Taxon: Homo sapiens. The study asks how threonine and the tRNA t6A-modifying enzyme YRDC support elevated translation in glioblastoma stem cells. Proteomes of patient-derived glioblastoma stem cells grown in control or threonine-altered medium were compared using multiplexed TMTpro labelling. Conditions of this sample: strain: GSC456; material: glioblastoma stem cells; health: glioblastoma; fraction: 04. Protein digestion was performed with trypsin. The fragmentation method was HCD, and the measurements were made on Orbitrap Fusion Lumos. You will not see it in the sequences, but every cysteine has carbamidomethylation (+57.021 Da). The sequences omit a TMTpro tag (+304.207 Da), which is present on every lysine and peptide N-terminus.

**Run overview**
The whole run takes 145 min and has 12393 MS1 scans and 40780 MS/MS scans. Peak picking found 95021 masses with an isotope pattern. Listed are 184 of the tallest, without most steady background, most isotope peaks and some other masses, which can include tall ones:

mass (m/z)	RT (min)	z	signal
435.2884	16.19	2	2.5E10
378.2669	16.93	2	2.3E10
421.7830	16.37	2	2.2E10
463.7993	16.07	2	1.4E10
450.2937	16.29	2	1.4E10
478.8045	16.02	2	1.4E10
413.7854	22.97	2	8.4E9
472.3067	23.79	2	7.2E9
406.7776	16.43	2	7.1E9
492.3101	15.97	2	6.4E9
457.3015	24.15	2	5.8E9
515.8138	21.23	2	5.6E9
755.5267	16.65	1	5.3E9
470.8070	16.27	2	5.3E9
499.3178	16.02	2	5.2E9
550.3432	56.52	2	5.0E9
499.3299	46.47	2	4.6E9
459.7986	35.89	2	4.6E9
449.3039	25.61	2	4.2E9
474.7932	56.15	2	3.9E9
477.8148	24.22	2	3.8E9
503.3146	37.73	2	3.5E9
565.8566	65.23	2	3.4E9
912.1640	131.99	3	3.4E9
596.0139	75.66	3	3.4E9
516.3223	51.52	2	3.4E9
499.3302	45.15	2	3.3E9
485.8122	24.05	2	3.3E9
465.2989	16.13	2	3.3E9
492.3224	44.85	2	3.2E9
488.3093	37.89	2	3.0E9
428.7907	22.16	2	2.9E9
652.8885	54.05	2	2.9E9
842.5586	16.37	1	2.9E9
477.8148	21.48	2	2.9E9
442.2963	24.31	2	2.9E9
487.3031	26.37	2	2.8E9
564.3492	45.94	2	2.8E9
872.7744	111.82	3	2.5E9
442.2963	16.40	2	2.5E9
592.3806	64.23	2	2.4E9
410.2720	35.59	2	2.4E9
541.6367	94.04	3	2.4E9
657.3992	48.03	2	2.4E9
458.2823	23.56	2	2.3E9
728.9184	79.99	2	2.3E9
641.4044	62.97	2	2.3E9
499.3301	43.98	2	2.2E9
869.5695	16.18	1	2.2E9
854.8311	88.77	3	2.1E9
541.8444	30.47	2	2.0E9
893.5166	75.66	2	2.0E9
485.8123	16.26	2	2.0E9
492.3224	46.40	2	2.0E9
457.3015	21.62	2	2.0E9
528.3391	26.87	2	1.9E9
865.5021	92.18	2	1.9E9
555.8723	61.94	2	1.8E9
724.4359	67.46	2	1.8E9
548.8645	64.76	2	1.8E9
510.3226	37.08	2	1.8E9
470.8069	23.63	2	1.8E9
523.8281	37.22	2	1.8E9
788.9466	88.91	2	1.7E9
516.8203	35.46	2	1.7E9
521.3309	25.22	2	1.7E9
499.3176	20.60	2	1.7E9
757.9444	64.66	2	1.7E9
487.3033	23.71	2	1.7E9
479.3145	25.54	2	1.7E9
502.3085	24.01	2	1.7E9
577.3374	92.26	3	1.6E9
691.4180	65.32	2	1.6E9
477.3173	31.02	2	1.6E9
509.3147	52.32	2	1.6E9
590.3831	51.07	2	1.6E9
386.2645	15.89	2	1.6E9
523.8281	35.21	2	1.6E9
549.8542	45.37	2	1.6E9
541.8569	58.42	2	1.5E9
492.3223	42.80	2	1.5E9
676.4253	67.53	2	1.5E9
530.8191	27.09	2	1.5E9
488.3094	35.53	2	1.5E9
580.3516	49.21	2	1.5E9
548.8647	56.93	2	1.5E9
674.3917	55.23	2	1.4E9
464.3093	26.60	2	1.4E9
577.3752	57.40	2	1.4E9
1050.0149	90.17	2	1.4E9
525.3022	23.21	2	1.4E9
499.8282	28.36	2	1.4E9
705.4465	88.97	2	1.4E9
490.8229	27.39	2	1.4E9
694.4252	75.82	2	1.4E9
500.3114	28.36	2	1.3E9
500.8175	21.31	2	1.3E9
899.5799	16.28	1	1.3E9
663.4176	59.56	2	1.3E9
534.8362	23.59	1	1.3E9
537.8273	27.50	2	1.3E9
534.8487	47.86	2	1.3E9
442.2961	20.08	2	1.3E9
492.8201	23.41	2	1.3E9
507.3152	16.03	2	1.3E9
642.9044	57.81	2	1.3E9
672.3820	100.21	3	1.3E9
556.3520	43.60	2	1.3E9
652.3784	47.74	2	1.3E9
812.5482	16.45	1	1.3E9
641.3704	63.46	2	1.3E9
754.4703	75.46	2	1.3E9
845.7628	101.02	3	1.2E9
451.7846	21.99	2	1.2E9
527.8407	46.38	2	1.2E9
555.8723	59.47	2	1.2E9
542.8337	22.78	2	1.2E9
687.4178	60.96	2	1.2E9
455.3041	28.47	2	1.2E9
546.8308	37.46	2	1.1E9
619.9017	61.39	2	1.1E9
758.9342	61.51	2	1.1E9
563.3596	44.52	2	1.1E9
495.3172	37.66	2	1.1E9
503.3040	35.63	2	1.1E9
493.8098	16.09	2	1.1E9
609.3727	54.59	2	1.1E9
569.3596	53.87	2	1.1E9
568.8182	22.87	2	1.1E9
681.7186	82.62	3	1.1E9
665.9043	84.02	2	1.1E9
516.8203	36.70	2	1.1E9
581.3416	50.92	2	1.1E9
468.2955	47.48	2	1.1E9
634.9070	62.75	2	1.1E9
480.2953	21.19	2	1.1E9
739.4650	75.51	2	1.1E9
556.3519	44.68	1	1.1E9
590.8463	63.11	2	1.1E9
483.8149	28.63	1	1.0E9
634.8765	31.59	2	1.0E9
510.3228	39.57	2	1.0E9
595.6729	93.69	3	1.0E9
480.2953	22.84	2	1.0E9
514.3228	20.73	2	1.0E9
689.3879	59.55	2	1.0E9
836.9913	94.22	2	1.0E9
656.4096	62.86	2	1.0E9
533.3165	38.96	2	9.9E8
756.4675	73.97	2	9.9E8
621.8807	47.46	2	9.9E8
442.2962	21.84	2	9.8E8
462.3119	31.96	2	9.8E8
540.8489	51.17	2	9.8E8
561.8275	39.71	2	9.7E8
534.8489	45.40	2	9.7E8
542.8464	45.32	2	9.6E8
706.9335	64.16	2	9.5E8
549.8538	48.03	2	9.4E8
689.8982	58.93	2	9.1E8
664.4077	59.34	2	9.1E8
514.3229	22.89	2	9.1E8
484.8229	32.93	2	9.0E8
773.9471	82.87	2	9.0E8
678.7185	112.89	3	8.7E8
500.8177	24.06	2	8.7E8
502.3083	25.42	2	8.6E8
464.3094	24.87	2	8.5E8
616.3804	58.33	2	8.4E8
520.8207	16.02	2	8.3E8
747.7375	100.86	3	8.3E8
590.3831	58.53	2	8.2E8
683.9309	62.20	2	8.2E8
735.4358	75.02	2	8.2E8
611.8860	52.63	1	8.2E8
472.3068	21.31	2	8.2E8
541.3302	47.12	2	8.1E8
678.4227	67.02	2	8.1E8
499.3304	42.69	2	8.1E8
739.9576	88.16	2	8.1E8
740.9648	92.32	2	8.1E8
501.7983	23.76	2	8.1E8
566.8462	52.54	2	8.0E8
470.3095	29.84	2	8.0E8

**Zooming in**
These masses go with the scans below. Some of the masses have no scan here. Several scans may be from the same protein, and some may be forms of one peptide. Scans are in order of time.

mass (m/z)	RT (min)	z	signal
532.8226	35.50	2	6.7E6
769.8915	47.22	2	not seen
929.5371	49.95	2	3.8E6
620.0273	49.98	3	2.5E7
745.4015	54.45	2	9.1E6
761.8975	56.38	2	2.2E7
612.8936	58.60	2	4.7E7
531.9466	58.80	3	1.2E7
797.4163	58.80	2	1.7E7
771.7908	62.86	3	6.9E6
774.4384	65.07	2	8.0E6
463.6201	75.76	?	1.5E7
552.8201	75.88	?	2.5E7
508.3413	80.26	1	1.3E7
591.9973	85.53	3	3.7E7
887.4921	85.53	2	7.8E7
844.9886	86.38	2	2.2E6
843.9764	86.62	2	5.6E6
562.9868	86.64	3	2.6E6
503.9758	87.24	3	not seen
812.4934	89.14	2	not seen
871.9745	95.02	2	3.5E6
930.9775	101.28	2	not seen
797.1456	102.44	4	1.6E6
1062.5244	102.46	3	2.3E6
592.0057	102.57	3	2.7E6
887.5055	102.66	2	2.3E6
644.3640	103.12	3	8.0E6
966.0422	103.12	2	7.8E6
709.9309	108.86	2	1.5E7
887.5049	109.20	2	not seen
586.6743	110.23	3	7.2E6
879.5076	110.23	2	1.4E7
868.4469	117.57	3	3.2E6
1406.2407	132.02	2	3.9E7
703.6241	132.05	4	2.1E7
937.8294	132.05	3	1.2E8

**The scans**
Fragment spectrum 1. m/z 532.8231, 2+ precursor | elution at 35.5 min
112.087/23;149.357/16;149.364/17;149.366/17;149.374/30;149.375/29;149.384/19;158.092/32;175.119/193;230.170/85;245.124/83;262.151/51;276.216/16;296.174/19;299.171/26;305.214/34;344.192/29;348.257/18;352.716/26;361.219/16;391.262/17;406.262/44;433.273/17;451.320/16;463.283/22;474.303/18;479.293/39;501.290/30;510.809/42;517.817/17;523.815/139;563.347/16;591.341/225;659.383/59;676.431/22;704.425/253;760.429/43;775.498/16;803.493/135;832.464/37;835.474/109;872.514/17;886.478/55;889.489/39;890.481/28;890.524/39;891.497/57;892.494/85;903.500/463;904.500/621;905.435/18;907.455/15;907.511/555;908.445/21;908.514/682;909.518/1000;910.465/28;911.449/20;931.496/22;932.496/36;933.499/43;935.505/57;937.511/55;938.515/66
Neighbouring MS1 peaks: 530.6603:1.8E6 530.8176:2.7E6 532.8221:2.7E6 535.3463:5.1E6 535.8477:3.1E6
Peak annotations: immonium R-NH3 (112.087); y1-NH3+ (158.092); y1+ (175.119); y2-NH3+ (245.124); y2+ (262.151); internal GQL (299.171); tag ion (305.214); y3-NH3+ (344.192); y3+ (361.219); b1+ (406.262); b2+ (463.283); y4+ (474.303); p-H2O++ (523.815); a3+ (563.347); b3+ (591.341); y6+ (659.383); a4+ (676.431); b4+ (704.425); a5+ (775.498); b5+ (803.493); b6-H2O+ (872.514); b6+ (890.524)
Sequence: TGQLVSR
Estimated probability: 0.99
Other contenders: none found

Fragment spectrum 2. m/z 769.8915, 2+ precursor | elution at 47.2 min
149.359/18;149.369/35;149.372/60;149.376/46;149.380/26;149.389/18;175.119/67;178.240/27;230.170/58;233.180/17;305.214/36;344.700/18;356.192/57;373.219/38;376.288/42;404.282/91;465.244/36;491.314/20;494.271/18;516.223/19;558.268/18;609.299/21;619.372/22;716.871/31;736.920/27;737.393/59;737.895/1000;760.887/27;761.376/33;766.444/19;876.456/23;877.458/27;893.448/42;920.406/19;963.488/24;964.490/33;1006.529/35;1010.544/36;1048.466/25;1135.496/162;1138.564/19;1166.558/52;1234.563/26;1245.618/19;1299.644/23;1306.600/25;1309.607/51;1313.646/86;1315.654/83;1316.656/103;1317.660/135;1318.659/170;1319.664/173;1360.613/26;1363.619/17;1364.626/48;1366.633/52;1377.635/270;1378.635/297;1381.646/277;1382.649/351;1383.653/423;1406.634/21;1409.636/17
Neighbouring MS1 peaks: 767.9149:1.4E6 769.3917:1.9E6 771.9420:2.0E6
Peak annotations: y1+ (175.119); tag ion (305.214); y3-NH3+ (356.192); y3+ (373.219); a1+ (376.288); b1+ (404.282); b2+ (491.314); y4-NH3+ (516.223); b3+ (619.372); p-H2O++ (760.887); p-NH3++ (761.376); b5+ (893.448); y7+ (920.406); b6+ (1006.529); y8+ (1048.466); y9+ (1135.496); a7+ (1138.564); b7+ (1166.558)
Sequence: VSQCNLCPTR
Estimated probability: 0.90
Other contenders: none found

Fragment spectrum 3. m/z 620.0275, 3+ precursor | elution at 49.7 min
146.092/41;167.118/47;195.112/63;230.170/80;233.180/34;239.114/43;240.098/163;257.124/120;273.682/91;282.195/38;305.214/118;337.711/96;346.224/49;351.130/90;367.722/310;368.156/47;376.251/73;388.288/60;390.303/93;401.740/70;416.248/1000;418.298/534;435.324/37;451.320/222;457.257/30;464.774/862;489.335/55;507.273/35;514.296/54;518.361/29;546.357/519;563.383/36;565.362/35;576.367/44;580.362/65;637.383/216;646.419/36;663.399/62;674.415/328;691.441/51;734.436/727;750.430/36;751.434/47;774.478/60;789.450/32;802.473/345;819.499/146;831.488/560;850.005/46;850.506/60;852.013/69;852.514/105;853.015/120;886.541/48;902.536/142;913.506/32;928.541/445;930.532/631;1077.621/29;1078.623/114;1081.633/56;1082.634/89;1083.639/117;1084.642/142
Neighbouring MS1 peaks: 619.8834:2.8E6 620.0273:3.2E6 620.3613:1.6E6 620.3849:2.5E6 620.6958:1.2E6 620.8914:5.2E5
Peak annotations: internal PP-CO (167.118); internal PP (195.112); internal QQ (257.124); tag ion (305.214); y4++ (367.722); a1+ (390.303); y5++ (416.248); b1+ (418.298); y1+ (451.320); y6++ (464.774); a2+ (518.361); b2+ (546.357); y2+ (580.362); y3+ (637.383); a3+ (646.419); b3+ (674.415); y4+ (734.436); a4+ (774.478); b4+ (802.473); y5+ (831.488); a5+ (902.536); b5-NH3+ (913.506); y6+ (928.541); b5+ (930.532)
Sequence: IQQQQPPPGEK
Estimated probability: 0.99
Other contenders: none found

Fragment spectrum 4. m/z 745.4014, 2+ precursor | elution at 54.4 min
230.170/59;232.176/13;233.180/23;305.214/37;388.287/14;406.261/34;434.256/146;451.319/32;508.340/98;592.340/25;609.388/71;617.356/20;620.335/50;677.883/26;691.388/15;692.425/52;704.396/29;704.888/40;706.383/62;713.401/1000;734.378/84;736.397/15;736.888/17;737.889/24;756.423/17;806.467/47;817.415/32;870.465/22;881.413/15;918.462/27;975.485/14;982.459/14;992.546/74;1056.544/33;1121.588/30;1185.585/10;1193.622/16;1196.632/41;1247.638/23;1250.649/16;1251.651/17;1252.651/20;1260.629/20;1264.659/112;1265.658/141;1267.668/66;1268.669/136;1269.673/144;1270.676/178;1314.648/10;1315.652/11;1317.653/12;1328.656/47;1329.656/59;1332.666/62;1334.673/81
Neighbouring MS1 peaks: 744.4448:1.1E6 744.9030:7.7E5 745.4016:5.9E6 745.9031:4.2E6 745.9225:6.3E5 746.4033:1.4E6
Peak annotations: tag ion (305.214); a1+ (406.261); b1+ (434.256); y1+ (451.319); y2+ (508.340); a2+ (592.340); y3+ (609.388); b2+ (620.335); y4-CH4SO+ (692.425); a3+ (706.383); p-CH4SO++ (713.401); b3+ (734.378); p-H2O++ (736.397); p-NH3++ (736.888); y4+ (756.423); y5-CH4SO+ (806.467); b4-CH4SO+ (817.415); y5+ (870.465); b4+ (881.413); b5-CH4SO+ (918.462); b6-CH4SO+ (975.485); b5+ (982.459); y6-CH4SO+ (992.546); y6+ (1056.544)
Sequence: EWNM[Oxidation]TGK
Estimated probability: 0.99
Other contenders: none found

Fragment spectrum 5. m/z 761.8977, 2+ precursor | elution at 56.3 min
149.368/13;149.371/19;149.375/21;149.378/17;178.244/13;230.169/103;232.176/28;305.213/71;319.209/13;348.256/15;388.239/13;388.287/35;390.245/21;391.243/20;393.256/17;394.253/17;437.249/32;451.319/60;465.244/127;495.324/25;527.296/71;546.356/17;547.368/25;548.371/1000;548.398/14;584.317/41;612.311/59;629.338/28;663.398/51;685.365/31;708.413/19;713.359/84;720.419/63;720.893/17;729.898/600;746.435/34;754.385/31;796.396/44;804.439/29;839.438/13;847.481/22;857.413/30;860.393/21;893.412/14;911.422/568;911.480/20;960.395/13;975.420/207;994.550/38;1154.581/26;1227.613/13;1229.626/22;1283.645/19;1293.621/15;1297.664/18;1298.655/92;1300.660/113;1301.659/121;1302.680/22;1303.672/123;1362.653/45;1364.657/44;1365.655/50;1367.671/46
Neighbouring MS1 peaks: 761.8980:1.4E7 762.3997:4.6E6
Peak annotations: tag ion (305.213); a1+ (437.249); y1+ (451.319); b1+ (465.244); y2+ (548.371); a2+ (584.317); b2+ (612.311); y3+ (663.398); a3+ (685.365); b3+ (713.359); p-CH4SO++ (729.898); y4-CH4SO+ (746.435); b4-CH4SO+ (796.396); y5-CH4SO+ (847.481); b4+ (860.393); b5-CH4SO+ (911.422); y5+ (911.480); b5+ (975.420); y6-CH4SO+ (994.550)
Sequence: CFTM[Oxidation]DPK
Estimated probability: 0.99
Other contenders: none found

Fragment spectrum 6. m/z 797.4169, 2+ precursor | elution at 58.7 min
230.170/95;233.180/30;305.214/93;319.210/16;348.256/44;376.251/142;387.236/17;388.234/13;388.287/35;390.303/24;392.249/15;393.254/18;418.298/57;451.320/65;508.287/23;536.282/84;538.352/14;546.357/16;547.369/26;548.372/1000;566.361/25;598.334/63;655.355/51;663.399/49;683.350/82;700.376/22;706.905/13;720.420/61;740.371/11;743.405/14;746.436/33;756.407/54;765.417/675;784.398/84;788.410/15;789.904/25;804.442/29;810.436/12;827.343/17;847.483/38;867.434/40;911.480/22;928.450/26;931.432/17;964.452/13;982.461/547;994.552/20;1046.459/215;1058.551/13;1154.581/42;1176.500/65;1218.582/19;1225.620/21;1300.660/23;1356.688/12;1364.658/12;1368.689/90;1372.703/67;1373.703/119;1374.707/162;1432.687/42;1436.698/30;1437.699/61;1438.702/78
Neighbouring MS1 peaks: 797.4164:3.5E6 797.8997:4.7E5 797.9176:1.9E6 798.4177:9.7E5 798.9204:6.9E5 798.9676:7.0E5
Relative to scan 5, this peptide measures about 71.04 Da heavier. Shared peaks include scan 5's y1+, y2+, y3+ and y5+. Shifted by that mass: scan 5's b1+ to 536.282 (b2+ here), b2+ to 683.350 (b3+ here), b3+ to 784.398 (b4+ here), b4+ to 931.432 (b5+ here), b5+ to 1046.459 (b6+ here).
Peak annotations: tag ion (305.214); a1+ (348.256); b1+ (376.251); y1+ (451.320); a2+ (508.287); b2+ (536.282); y2+ (548.372); a3+ (655.355); y3+ (663.399); b3+ (683.350); y4-CH4SO+ (746.436); a4+ (756.407); p-CH4SO++ (765.417); b4+ (784.398); p-H2O++ (788.410); y4+ (810.436); y5-CH4SO+ (847.483); b5-CH4SO+ (867.434); y5+ (911.480); b5+ (931.432); b6-CH4SO+ (982.461); y6-CH4SO+ (994.552); b6+ (1046.459); y6+ (1058.551); y7-CH4SO+ (1154.581); y7+ (1218.582)
Sequence: ACFTM[Oxidation]DPK
Estimated probability: 0.99
Other contenders: none found

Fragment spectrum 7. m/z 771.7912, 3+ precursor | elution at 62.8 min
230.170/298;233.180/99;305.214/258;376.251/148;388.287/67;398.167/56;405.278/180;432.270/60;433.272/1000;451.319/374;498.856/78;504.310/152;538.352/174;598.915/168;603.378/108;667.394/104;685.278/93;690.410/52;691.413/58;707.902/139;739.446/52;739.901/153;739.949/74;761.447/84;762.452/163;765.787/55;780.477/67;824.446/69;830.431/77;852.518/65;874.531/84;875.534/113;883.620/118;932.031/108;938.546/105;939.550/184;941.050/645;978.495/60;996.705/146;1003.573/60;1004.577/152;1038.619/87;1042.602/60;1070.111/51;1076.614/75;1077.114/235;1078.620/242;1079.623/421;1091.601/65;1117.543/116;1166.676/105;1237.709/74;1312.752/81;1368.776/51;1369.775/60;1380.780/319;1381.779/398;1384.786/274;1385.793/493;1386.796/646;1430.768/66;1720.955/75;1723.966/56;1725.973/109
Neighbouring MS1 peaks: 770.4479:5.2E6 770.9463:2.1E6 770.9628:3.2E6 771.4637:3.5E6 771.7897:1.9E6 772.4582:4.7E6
Peak annotations: tag ion (305.214); internal PGNE (398.167); a1+ (405.278); b1+ (433.272); y1+ (451.319); y3++ (498.856); y5++ (598.915); p-H2O+++ (765.787); b5+ (830.431); y2+ (883.620); b12++ (932.031); y12++ (941.050); y3+ (996.705); b8+ (1117.543)
Sequence: QPGNETADTVLKK
Estimated probability: 0.99
Other contenders: none found

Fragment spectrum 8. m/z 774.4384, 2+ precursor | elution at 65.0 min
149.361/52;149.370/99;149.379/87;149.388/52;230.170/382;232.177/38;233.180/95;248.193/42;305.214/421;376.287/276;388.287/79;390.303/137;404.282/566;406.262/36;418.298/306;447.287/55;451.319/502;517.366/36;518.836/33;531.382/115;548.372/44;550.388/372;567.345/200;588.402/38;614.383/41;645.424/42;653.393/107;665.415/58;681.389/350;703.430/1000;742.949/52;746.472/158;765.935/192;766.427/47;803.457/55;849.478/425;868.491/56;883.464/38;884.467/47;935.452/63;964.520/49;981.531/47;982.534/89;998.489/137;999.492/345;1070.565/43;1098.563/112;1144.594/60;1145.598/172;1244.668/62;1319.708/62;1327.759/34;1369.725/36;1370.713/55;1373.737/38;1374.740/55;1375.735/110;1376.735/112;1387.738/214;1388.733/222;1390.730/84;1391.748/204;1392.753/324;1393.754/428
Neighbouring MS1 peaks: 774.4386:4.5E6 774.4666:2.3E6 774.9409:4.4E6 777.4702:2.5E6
Peak annotations: tag ion (305.214); a1+ (376.287); b1+ (404.282); y1+ (451.319); y2+ (550.388); b2+ (567.345); a3+ (653.393); y3+ (665.415); b3+ (681.389); y4-H2O+ (849.478); b4+ (883.464); y5+ (981.531); b5+ (998.489); y6+ (1144.594)
Sequence: VYNW[Oxidation]DVK
Estimated probability: 0.90
Other contenders: none found

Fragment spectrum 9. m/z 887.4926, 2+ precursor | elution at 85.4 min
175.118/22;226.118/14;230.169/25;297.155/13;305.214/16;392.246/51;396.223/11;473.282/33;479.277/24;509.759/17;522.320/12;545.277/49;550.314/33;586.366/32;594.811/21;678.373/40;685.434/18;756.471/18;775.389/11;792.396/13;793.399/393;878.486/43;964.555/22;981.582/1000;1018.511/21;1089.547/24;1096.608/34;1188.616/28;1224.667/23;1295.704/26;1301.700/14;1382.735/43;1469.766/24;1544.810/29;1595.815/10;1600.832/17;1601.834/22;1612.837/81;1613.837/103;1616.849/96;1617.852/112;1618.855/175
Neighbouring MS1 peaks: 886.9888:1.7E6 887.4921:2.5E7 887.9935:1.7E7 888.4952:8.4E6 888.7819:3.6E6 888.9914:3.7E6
Peak annotations: y1+ (175.118); internal PQ (226.118); internal PQA (297.155); tag ion (305.214); b1+ (392.246); internal PQAV (396.223); y5+ (473.282); b2+ (479.277); a3+ (522.320); b3+ (550.314); y6+ (586.366); b4+ (678.373); y7+ (685.434); y8+ (756.471); b5-H2O+ (775.389); b5+ (793.399); p-H2O++ (878.486); y10-NH3+ (964.555); y10+ (981.582); b7+ (1018.511); b8+ (1089.547); y11+ (1096.608); b9+ (1188.616); y12+ (1224.667); y13+ (1295.704); b10+ (1301.700); y14+ (1382.735)
Sequence: SSAQDPQAVLGALGR
Estimated probability: 0.99
Other contenders: none found

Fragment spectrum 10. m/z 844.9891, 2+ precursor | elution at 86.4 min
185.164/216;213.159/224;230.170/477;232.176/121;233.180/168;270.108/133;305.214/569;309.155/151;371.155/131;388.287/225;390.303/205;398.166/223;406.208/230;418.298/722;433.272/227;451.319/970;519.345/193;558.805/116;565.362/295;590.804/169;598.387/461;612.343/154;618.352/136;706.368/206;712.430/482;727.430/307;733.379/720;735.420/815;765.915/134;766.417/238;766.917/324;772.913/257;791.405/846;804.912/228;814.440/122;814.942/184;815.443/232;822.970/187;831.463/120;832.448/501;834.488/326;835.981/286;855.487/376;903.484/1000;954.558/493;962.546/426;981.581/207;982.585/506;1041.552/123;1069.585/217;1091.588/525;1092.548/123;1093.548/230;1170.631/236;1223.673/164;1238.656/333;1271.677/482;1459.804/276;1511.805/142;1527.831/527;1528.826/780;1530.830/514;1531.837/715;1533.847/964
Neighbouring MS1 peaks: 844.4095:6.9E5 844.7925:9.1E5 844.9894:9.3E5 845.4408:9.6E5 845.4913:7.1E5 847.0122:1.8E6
Peak annotations: tag ion (305.214); a1+ (390.303); b1+ (418.298); y1+ (451.319); b2+ (519.345); y2+ (598.387); y3+ (727.430); b4+ (735.420); b5+ (834.488); p-H2O++ (835.981); y4+ (855.487); y5+ (954.558); b6+ (962.546); y6+ (1069.585); b7+ (1091.588); y7+ (1170.631); b8+ (1238.656); y8+ (1271.677)
Sequence: LTTDVQEFK
Estimated probability: 0.99
Other contenders: none found
Looks chimeric with: QGQDVAPPPNPGDQIFNK (3+, m/z 844.12): y2+ (565.362); b3+ (618.352); y3+ (712.430); b4+ (733.379); b5+ (832.448); b6+ (903.484); y11+ (1530.830)

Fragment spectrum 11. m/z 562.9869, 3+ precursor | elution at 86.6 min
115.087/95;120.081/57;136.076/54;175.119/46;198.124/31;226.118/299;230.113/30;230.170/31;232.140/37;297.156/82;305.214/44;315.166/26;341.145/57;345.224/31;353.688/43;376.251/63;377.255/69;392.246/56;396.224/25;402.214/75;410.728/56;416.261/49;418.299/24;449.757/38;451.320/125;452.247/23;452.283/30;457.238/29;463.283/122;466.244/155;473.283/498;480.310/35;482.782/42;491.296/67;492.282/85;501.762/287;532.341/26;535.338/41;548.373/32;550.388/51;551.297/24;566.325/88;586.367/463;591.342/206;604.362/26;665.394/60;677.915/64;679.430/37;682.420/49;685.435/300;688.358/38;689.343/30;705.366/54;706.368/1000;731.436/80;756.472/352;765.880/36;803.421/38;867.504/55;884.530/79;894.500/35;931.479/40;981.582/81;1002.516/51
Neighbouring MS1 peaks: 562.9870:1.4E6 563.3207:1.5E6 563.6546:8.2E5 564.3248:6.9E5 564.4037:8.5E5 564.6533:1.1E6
Compared with scan 9, the neutral mass is about 87.03 Da lighter. Recurring here: scan 9's b1+, y1+, y5+, y6+, y7+, y8+ and y10+. Shifted by that mass: that scan's b3+ to 463.283 (b2+ here), b4+ to 591.342 (b3+ here), b5+ to 706.368 (b4+ here), b7+ to 931.479 (b6+ here), b8+ to 1002.516 (b7+ here).
Peak annotations: y1+ (175.119); internal PQ-CO (198.124); internal PQ (226.118); y2+ (232.140); internal PQA (297.156); tag ion (305.214); internal QDP (341.145); y3+ (345.224); b1+ (392.246); internal PQAV (396.224); y4+ (416.261); b2+ (463.283); y5+ (473.283); y10-NH3++ (482.782); y10++ (491.296); internal PQAVLG (566.325); y6+ (586.367); b3+ (591.342); y7+ (685.435); b4-H2O+ (688.358); b4-NH3+ (689.343); b4+ (706.368); y8+ (756.472); b5+ (803.421); y9-NH3+ (867.504); y9+ (884.530); b6+ (931.479); y10+ (981.582); b7+ (1002.516)
Sequence: SAQDPQAVLGALGR
Estimated probability: 0.99
Other contenders: none found

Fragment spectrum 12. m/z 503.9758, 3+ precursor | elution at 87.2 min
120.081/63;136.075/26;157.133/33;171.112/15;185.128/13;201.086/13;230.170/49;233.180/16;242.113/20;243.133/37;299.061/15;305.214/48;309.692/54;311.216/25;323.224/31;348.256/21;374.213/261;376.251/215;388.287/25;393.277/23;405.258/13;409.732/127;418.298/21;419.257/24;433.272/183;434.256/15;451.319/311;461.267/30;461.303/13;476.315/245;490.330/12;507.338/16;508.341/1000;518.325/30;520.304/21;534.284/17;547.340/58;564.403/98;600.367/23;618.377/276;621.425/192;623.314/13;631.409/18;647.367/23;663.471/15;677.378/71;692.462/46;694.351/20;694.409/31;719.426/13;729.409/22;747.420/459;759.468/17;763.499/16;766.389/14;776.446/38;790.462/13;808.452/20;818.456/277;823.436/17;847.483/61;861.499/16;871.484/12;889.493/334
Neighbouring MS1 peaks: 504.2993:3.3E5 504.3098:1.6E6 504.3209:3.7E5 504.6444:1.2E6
Peak annotations: internal AL-CO (157.133); internal LG (171.112); internal AL (185.128); internal EA (201.086); internal EL (243.133); tag ion (305.214); y3++ (311.216); a1+ (348.256); b1+ (376.251); y1+ (451.319); y2-H2O+ (490.330); y2+ (508.341); b3-H2O+ (600.367); b3+ (618.377); y3+ (621.425); y4+ (692.462); a4+ (719.426); b4-H2O+ (729.409); b4+ (747.420); y5+ (763.499); a5+ (790.462); b5+ (818.456); a6+ (861.499); b6-H2O+ (871.484); b6+ (889.493)
Sequence: AELEAALGK
Estimated probability: 0.99
Other contenders: none found

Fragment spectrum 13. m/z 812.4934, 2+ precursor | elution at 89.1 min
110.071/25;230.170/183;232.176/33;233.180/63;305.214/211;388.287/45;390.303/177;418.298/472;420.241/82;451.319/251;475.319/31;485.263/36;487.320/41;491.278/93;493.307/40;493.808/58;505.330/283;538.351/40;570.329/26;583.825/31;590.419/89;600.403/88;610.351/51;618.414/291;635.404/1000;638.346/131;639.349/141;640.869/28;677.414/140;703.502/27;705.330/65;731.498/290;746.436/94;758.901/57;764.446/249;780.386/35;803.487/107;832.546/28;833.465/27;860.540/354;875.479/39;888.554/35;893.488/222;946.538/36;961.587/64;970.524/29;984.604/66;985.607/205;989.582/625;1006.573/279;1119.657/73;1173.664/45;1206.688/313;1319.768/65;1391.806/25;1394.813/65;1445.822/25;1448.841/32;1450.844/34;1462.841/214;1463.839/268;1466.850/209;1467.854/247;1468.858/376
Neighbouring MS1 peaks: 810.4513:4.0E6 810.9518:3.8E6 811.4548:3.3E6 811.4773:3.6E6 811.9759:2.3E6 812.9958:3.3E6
Peak annotations: tag ion (305.214); a1+ (390.303); b1+ (418.298); y1+ (451.319); internal ILEE (485.263); b2-H2O+ (487.320); b2+ (505.330); y2+ (538.351); a3+ (590.419); b3-H2O+ (600.403); b3+ (618.414); y3+ (635.404); a4+ (703.502); b4+ (731.498); y4-H2O+ (746.436); y4+ (764.446); p-H2O++ (803.487); a5+ (832.546); b5+ (860.540); y5-H2O+ (875.479); y5+ (893.488); a6+ (961.587); b6+ (989.582); y6+ (1006.573); y7+ (1119.657); b8+ (1173.664); y8+ (1206.688)
Sequence: ISILEEPSK
Estimated probability: 0.99
Other contenders: none found

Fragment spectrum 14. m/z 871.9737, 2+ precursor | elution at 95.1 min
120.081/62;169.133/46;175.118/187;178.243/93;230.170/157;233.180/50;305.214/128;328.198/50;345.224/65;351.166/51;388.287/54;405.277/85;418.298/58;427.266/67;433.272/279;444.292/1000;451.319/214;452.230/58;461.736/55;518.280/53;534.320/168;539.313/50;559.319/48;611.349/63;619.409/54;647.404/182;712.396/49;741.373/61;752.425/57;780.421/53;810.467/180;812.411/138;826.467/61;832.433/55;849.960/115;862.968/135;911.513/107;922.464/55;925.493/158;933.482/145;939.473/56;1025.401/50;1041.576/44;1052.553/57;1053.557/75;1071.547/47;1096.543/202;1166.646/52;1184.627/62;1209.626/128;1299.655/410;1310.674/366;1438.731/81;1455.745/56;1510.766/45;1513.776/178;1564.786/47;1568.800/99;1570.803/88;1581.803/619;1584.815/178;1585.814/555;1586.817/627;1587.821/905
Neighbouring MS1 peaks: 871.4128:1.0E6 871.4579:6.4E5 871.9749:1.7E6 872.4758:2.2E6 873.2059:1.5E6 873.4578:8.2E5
Peak annotations: y1+ (175.118); tag ion (305.214); y3-NH3+ (328.198); y3+ (345.224); a1+ (405.277); y4-NH3+ (427.266); b1+ (433.272); y4+ (444.292); b2+ (534.320); y5+ (559.319); a3+ (619.409); b3+ (647.404); b4+ (810.467); y7+ (832.433); p-H2O++ (862.968); b5+ (911.513); y8+ (933.482); b6+ (1071.547); y9+ (1096.543); b7+ (1184.627); y10+ (1209.626); b8+ (1299.655); y11+ (1310.674); b10-NH3+ (1438.731); b10+ (1455.745)
Sequence: QTLYTCLDVGLR
Estimated probability: 0.99
Other contenders: none found

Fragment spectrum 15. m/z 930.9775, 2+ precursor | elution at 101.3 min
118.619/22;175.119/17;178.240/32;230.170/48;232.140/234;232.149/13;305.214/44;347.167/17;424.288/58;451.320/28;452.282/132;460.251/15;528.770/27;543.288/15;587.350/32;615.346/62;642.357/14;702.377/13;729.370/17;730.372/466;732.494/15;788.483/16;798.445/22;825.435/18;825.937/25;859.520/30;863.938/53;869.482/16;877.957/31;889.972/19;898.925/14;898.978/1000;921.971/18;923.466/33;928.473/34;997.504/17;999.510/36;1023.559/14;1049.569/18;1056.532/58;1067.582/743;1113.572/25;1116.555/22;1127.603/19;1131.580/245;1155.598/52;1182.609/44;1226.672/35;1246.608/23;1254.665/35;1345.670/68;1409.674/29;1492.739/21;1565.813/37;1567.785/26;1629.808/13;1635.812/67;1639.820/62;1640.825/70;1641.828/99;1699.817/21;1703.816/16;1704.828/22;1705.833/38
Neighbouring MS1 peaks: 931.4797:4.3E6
Peak annotations: y1+ (175.119); y2+ (232.140); tag ion (305.214); y3+ (347.167); a1+ (424.288); b1+ (452.282); y4+ (460.251); y5-CH4SO+ (543.288); a2+ (587.350); b2+ (615.346); y6-CH4SO+ (642.357); a3+ (702.377); b3+ (730.372); y8-CH4SO+ (798.445); y9-CH4SO+ (869.482); p-CH4SO++ (898.978); p-H2O++ (921.971); b5+ (928.473); b6+ (999.510); b7+ (1056.532); y11-CH4SO+ (1067.582); y11-H2O+ (1113.572); a8+ (1127.603); y11+ (1131.580); b8+ (1155.598); y12-CH4SO+ (1182.609); a9+ (1226.672); y12+ (1246.608); b9+ (1254.665); y13-CH4SO+ (1345.670); y13+ (1409.674); b12-CH4SO+ (1565.813); b12+ (1629.808)
Sequence: FYDPTAGVVM[Oxidation]LDGR
Estimated probability: 0.99
Other contenders: none found

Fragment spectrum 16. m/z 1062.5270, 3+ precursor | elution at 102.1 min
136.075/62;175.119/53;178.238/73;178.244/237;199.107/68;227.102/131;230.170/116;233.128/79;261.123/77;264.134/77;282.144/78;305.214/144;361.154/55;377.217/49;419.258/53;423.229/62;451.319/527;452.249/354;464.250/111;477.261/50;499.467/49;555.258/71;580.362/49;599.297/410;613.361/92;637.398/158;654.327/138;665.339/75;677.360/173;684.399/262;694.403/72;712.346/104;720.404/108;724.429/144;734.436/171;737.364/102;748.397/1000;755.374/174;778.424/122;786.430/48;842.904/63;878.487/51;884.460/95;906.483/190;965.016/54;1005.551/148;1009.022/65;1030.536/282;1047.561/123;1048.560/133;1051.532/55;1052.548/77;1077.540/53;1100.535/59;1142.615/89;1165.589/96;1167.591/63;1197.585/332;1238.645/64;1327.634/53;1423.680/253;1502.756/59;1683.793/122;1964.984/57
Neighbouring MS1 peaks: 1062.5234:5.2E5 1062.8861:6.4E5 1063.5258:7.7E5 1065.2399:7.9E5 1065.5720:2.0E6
Peak annotations: immonium Y (136.075); internal TP (199.107); internal PE (227.102); internal PY-CO (233.128); internal PY (261.123); internal PPS-H2O (264.134); internal PPS (282.144); tag ion (305.214); internal SLC (361.154); y1+ (451.319); b1+ (452.249); internal PPSLC (555.258); y7++ (599.297); b3-CH4SO+ (613.361); y2+ (637.398); internal PPSLCV (654.327); b3+ (677.360); b4-CH4SO+ (684.399); y9++ (712.346); a4+ (720.404); y3+ (724.429); b4+ (748.397); y4+ (884.460); y6+ (1100.535); b8+ (1142.615); y7+ (1197.585); b9-CH4SO+ (1238.645); y9+ (1423.680); b11+ (1502.756); y11+ (1683.793)
Sequence: M[Oxidation]PQAPPSLCVTPYPEPSECSWK
Estimated probability: 0.99
Other contenders: none found

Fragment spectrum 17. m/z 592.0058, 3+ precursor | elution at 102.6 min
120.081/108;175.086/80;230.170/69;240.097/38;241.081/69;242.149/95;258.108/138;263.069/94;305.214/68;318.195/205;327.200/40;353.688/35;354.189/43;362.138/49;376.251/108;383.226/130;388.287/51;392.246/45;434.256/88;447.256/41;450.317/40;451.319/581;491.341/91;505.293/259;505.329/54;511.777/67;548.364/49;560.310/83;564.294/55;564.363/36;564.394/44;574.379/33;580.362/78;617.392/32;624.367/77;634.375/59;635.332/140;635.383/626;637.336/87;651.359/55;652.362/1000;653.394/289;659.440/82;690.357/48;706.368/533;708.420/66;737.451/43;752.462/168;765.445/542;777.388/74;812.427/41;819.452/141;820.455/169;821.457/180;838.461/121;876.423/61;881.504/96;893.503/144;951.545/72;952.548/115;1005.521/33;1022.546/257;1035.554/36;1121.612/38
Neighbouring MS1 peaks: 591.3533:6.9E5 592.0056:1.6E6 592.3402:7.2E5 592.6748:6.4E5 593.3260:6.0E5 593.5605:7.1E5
Peak annotations: immonium F (120.081); internal QE-H2O (240.097); internal LQ (242.149); internal QE (258.108); tag ion (305.214); y2++ (327.200); b1+ (434.256); y1+ (451.319); b2+ (505.293); a3+ (624.367); y2-H2O+ (635.383); b3+ (652.362); y2+ (653.394); a4+ (737.451); y3+ (752.462); b4+ (765.445); y4+ (881.504); b5+ (893.503); b6-NH3+ (1005.521); b6+ (1022.546); b7+ (1121.612)
Sequence: EAFLQEVW[Oxidation]K
Estimated probability: 0.90
Other contenders: none found

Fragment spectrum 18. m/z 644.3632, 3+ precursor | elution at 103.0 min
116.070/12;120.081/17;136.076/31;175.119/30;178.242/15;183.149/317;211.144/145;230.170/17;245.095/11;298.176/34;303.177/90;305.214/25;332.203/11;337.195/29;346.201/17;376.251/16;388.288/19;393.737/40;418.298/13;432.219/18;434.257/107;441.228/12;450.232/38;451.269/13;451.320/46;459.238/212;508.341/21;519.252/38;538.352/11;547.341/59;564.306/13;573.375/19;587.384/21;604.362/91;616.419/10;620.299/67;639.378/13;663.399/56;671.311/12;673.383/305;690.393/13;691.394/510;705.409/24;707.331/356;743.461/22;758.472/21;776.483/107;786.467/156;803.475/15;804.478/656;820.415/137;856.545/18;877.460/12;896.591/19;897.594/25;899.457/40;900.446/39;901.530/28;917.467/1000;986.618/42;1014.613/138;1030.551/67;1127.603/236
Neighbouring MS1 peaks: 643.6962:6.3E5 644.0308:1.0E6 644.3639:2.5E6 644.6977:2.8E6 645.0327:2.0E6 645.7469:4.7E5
Peak annotations: y1+ (175.119); internal LP-CO (183.149); internal LP (211.144); internal SLP (298.176); y2+ (303.177); tag ion (305.214); y3+ (432.219); b1+ (434.257); y8-H2O++ (450.232); y8++ (459.238); y4+ (519.252); b2+ (547.341); y10++ (564.306); b3+ (604.362); y5+ (620.299); a4+ (663.399); b4-H2O+ (673.383); b4+ (691.394); y6+ (707.331); a5+ (776.483); b5-H2O+ (786.467); b5+ (804.478); y7+ (820.415); y8-H2O+ (899.457); y8-NH3+ (900.446); b6+ (901.530); y8+ (917.467); a7+ (986.618); b7+ (1014.613); y9+ (1030.551); y10+ (1127.603)
Sequence: ELGSLPLPLSTSEQR
Estimated probability: 0.99
Other contenders: none found

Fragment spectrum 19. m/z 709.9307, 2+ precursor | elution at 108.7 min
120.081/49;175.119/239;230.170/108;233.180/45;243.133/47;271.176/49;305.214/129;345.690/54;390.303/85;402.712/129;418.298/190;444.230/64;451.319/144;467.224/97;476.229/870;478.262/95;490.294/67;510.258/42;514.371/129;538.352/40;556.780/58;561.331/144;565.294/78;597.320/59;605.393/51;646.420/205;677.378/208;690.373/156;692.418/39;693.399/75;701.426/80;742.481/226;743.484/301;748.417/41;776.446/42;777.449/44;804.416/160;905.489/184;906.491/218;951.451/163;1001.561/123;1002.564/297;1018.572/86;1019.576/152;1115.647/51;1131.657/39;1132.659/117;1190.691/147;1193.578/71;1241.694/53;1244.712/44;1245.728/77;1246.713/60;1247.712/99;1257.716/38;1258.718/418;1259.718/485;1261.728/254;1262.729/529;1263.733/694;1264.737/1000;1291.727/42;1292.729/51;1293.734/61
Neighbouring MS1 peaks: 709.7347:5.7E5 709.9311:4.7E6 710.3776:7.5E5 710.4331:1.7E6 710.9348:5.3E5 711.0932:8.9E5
Peak annotations: y1+ (175.119); y2-NH3+ (271.176); tag ion (305.214); a1+ (390.303); b1+ (418.298); y4+ (514.371); b4+ (677.378); y6+ (742.481); b5+ (776.446); b6+ (905.489); y9+ (1001.561); b7+ (1018.572); b8+ (1131.657)
Sequence: IGSDVELLLR
Estimated probability: 0.99
Other contenders: none found

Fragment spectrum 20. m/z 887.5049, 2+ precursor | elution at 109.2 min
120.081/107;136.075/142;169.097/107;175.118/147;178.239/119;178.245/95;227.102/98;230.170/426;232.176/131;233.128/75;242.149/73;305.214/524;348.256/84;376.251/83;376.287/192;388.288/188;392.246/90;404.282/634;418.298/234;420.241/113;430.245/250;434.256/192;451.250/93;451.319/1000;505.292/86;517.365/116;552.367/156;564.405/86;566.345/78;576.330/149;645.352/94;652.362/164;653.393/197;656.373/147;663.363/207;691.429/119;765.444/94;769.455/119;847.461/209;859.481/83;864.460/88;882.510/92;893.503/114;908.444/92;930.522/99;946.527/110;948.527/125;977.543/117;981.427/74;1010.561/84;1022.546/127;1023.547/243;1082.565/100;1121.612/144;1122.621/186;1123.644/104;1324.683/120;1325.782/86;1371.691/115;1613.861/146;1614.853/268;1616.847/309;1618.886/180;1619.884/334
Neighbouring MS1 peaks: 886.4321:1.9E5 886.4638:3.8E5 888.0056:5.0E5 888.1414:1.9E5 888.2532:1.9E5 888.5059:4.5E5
The same neutral mass as scan 17, at another charge, but 7 min later. Recurring here: scan 17's b2+, b3+, b4+, b5+, b6+, b7+, y1+ and y2+.
Peak annotations: immonium F (120.081); tag ion (305.214); b1+ (434.256); y1+ (451.319); b2+ (505.292); b3+ (652.362); y2+ (653.393); b4+ (765.444); b5+ (893.503); b6+ (1022.546); b7+ (1121.612); b7+ iso1 (1122.621)
Sequence: EAFLQEVW[Oxidation]K
Estimated probability: 0.90
Other contenders: none found

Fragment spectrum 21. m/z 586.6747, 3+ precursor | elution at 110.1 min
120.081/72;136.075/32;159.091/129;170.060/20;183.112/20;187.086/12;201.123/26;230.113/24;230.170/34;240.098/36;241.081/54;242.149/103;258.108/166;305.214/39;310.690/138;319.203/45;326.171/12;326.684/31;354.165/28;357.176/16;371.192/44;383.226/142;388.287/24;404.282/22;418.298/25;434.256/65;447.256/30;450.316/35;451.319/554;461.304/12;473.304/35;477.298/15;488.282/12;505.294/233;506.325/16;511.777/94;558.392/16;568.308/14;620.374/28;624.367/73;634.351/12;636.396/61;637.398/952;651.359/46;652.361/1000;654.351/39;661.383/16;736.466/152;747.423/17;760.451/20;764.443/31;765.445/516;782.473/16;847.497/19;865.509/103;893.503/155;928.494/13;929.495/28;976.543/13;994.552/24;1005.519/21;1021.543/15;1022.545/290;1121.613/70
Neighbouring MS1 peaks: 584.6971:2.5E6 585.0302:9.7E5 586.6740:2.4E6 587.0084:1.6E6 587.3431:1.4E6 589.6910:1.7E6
Relative to scan 20, this peptide measures about 15.99 Da lighter. Shared peaks include scan 20's b1+, b2+, b3+, b4+, b5+, b6+, b7+ and y1+. Shifted by that mass: that scan's y2+ to 637.398.
Peak annotations: immonium F (120.081); immonium W (159.091); internal QE-CO (230.113); internal QE-H2O (240.098); internal LQ (242.149); internal QE (258.108); tag ion (305.214); y2-NH3++ (310.690); y2++ (319.203); internal QEV (357.176); internal LQE (371.192); b1+ (434.256); y1+ (451.319); a2+ (477.298); y5-H2O++ (488.282); b2+ (505.294); y2-NH3+ (620.374); a3+ (624.367); b3-H2O+ (634.351); y2+ (637.398); b3+ (652.361); y3+ (736.466); b4+ (765.445); y4-H2O+ (847.497); y4+ (865.509); b5+ (893.503); y5-NH3+ (976.543); a6+ (994.552); b6-NH3+ (1005.519); b6+ (1022.545); b7+ (1121.613)
Sequence: EAFLQEVWK
Estimated probability: 0.99
Other contenders: none found

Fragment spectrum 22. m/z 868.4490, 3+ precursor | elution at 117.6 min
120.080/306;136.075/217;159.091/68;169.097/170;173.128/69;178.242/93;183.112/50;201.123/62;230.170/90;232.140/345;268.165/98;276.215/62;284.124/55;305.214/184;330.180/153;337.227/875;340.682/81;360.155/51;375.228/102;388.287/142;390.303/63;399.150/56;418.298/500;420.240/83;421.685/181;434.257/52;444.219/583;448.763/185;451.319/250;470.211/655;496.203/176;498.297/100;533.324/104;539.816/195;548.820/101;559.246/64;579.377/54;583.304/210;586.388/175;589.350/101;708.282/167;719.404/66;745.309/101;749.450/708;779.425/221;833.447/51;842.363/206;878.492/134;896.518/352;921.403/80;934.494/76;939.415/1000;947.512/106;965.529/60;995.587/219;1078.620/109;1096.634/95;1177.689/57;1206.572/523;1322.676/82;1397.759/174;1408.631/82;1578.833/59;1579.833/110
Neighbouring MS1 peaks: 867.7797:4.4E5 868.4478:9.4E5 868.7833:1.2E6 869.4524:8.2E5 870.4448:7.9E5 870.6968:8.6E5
Peak annotations: immonium F (120.080); immonium Y (136.075); internal PA (169.097); internal VT-CO (173.128); internal VT-H2O (183.112); internal VT (201.123); y2+ (232.140); internal PAV (268.165); internal DPA (284.124); tag ion (305.214); a1+ (390.303); internal PGED (399.150); b1+ (418.298); y8++ (421.685); y4+ (444.219); y9++ (470.211); internal PPGED (496.203); y5+ (559.246); b3+ (586.388); y7+ (745.309); b4+ (749.450); y8+ (842.363); b5+ (896.518); y9-H2O+ (921.403); y9+ (939.415); b6+ (995.587); b7-H2O+ (1078.620); b7+ (1096.634); b8-H2O+ (1177.689); y12+ (1206.572); b10+ (1397.759); y14+ (1408.631)
Sequence: IPAYFVTVSDPAVPPGEDPDGR
Estimated probability: 0.99
Other contenders: none found

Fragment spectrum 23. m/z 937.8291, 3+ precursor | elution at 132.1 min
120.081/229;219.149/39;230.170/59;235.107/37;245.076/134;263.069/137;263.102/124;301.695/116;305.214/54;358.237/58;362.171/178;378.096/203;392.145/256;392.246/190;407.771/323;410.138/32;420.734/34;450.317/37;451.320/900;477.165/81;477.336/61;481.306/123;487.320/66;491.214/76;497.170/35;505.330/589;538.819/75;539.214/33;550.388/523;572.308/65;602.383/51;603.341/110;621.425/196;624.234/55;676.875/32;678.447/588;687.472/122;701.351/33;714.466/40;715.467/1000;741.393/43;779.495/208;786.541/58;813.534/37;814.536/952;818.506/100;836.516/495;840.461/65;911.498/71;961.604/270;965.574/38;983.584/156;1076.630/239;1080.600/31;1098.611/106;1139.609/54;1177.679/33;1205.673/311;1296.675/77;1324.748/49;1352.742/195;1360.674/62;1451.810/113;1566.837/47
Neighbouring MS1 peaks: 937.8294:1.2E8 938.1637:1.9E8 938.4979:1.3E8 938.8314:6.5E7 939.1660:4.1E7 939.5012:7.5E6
Peak annotations: immonium F (120.081); internal FD-CO (235.107); internal DE (245.076); internal DM[Oxidation] (263.069); internal FD (263.102); tag ion (305.214); internal VFD (362.171); internal DM[Oxidation]D (378.096); internal FDE (392.145); b1+ (392.246); internal M[Oxidation]DF (410.138); y1+ (451.320); internal VDM[Oxidation]D (477.165); a2+ (477.336); b2-H2O+ (487.320); internal VFDE (491.214); b2+ (505.330); internal FDEF (539.214); y2+ (550.388); internal PIVFD (572.308); b3+ (602.383); y3+ (621.425); y4+ (678.447); a4+ (687.472); internal PIVFDE (701.351); b4+ (715.467); y5+ (779.495); a5+ (786.541); b5+ (814.536); y6-H2O+ (818.506); y6+ (836.516); b6+ (961.604); y7-H2O+ (965.574); y7+ (983.584); b7+ (1076.630); y8-H2O+ (1080.600); y8+ (1098.611); a8+ (1177.679); b8+ (1205.673); y10-CH4SO+ (1296.675); a9+ (1324.748); b9+ (1352.742); y10+ (1360.674); b10+ (1451.810); b11+ (1566.837)
Sequence: SLPIVFDEFVDM[Oxidation]DFGTGAVK
Estimated probability: 0.99
Other contenders: none found

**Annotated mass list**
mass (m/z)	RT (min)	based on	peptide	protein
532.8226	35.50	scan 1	TGQLVSR	ABCB8
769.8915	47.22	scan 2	VSQCNLCPTR	SPATS2L
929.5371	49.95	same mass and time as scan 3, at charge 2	IQQQQPPPGEK	VARS1
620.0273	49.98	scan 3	IQQQQPPPGEK	VARS1
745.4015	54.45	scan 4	EWNM[Oxidation]TGK	SPATS2L
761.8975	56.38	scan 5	CFTM[Oxidation]DPK	VARS1
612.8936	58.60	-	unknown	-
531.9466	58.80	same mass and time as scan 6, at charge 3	ACFTM[Oxidation]DPK	VARS1
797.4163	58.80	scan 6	ACFTM[Oxidation]DPK	VARS1
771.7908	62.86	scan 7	QPGNETADTVLKK	VBP1
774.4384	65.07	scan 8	VYNW[Oxidation]DVK	VBP1
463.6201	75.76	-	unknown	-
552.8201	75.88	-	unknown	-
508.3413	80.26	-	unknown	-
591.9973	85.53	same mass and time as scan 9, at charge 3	SSAQDPQAVLGALGR	VARS1
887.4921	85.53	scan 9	SSAQDPQAVLGALGR	VARS1
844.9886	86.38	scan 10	LTTDVQEFK	ABCB8
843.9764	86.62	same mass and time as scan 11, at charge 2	SAQDPQAVLGALGR	VARS1
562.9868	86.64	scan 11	SAQDPQAVLGALGR	VARS1
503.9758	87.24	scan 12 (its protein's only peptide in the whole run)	AELEAALGK	ANKRD24 (or a close relative) (rests on one peptide)
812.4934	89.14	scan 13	ISILEEPSK	SPATS2L
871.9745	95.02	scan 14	QTLYTCLDVGLR	VARS1
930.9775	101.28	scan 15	FYDPTAGVVM[Oxidation]LDGR	ABCB8
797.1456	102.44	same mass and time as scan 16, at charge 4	M[Oxidation]PQAPPSLCVTPYPEPSECSWK	VARS1
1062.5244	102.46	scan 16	M[Oxidation]PQAPPSLCVTPYPEPSECSWK	VARS1
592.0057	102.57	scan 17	EAFLQEVW[Oxidation]K	VARS1
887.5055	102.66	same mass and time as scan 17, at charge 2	EAFLQEVW[Oxidation]K	VARS1
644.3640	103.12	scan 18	ELGSLPLPLSTSEQR	STX12
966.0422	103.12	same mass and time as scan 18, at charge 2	ELGSLPLPLSTSEQR	STX12
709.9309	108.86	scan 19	IGSDVELLLR	LYRM7
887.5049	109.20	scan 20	EAFLQEVW[Oxidation]K	VARS1
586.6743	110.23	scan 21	EAFLQEVWK	VARS1
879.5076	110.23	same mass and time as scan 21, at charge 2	EAFLQEVWK	VARS1
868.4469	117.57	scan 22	IPAYFVTVSDPAVPPGEDPDGR	VARS1
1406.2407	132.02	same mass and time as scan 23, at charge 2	SLPIVFDEFVDM[Oxidation]DFGTGAVK	VARS1
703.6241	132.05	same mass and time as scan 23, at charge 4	SLPIVFDEFVDM[Oxidation]DFGTGAVK	VARS1
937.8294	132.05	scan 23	SLPIVFDEFVDM[Oxidation]DFGTGAVK	VARS1

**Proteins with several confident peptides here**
- Scans 1, 10 and 15: 3 peptides of Mitochondrial potassium channel ATP-binding subunit (ABCB8, Q9NUT2). These scans cover residues 248-263 and 523-536 of its 735 residues.
- Scans 2, 4 and 13: 3 peptides of SPATS2-like protein (SPATS2L, Q9NUQ6). These scans cover residues 58-64, 134-142 and 530-539 of its 558 residues.
- Scans 3, 5, 6, 9, 11, 14, 16, 17, 20, 21, 22 and 23: 10 peptides of Valine--tRNA ligase (VARS1, P26640). These scans cover residues 123-137, 253-263, 410-418, 443-450, 572-591, 731-752, 1047-1058 and 1079-1100 of its 1264 residues.
- Scans 7 and 8: 2 peptides of Prefoldin subunit 3 (VBP1, P61758). These scans cover residues 40-52 and 179-185 of its 197 residues.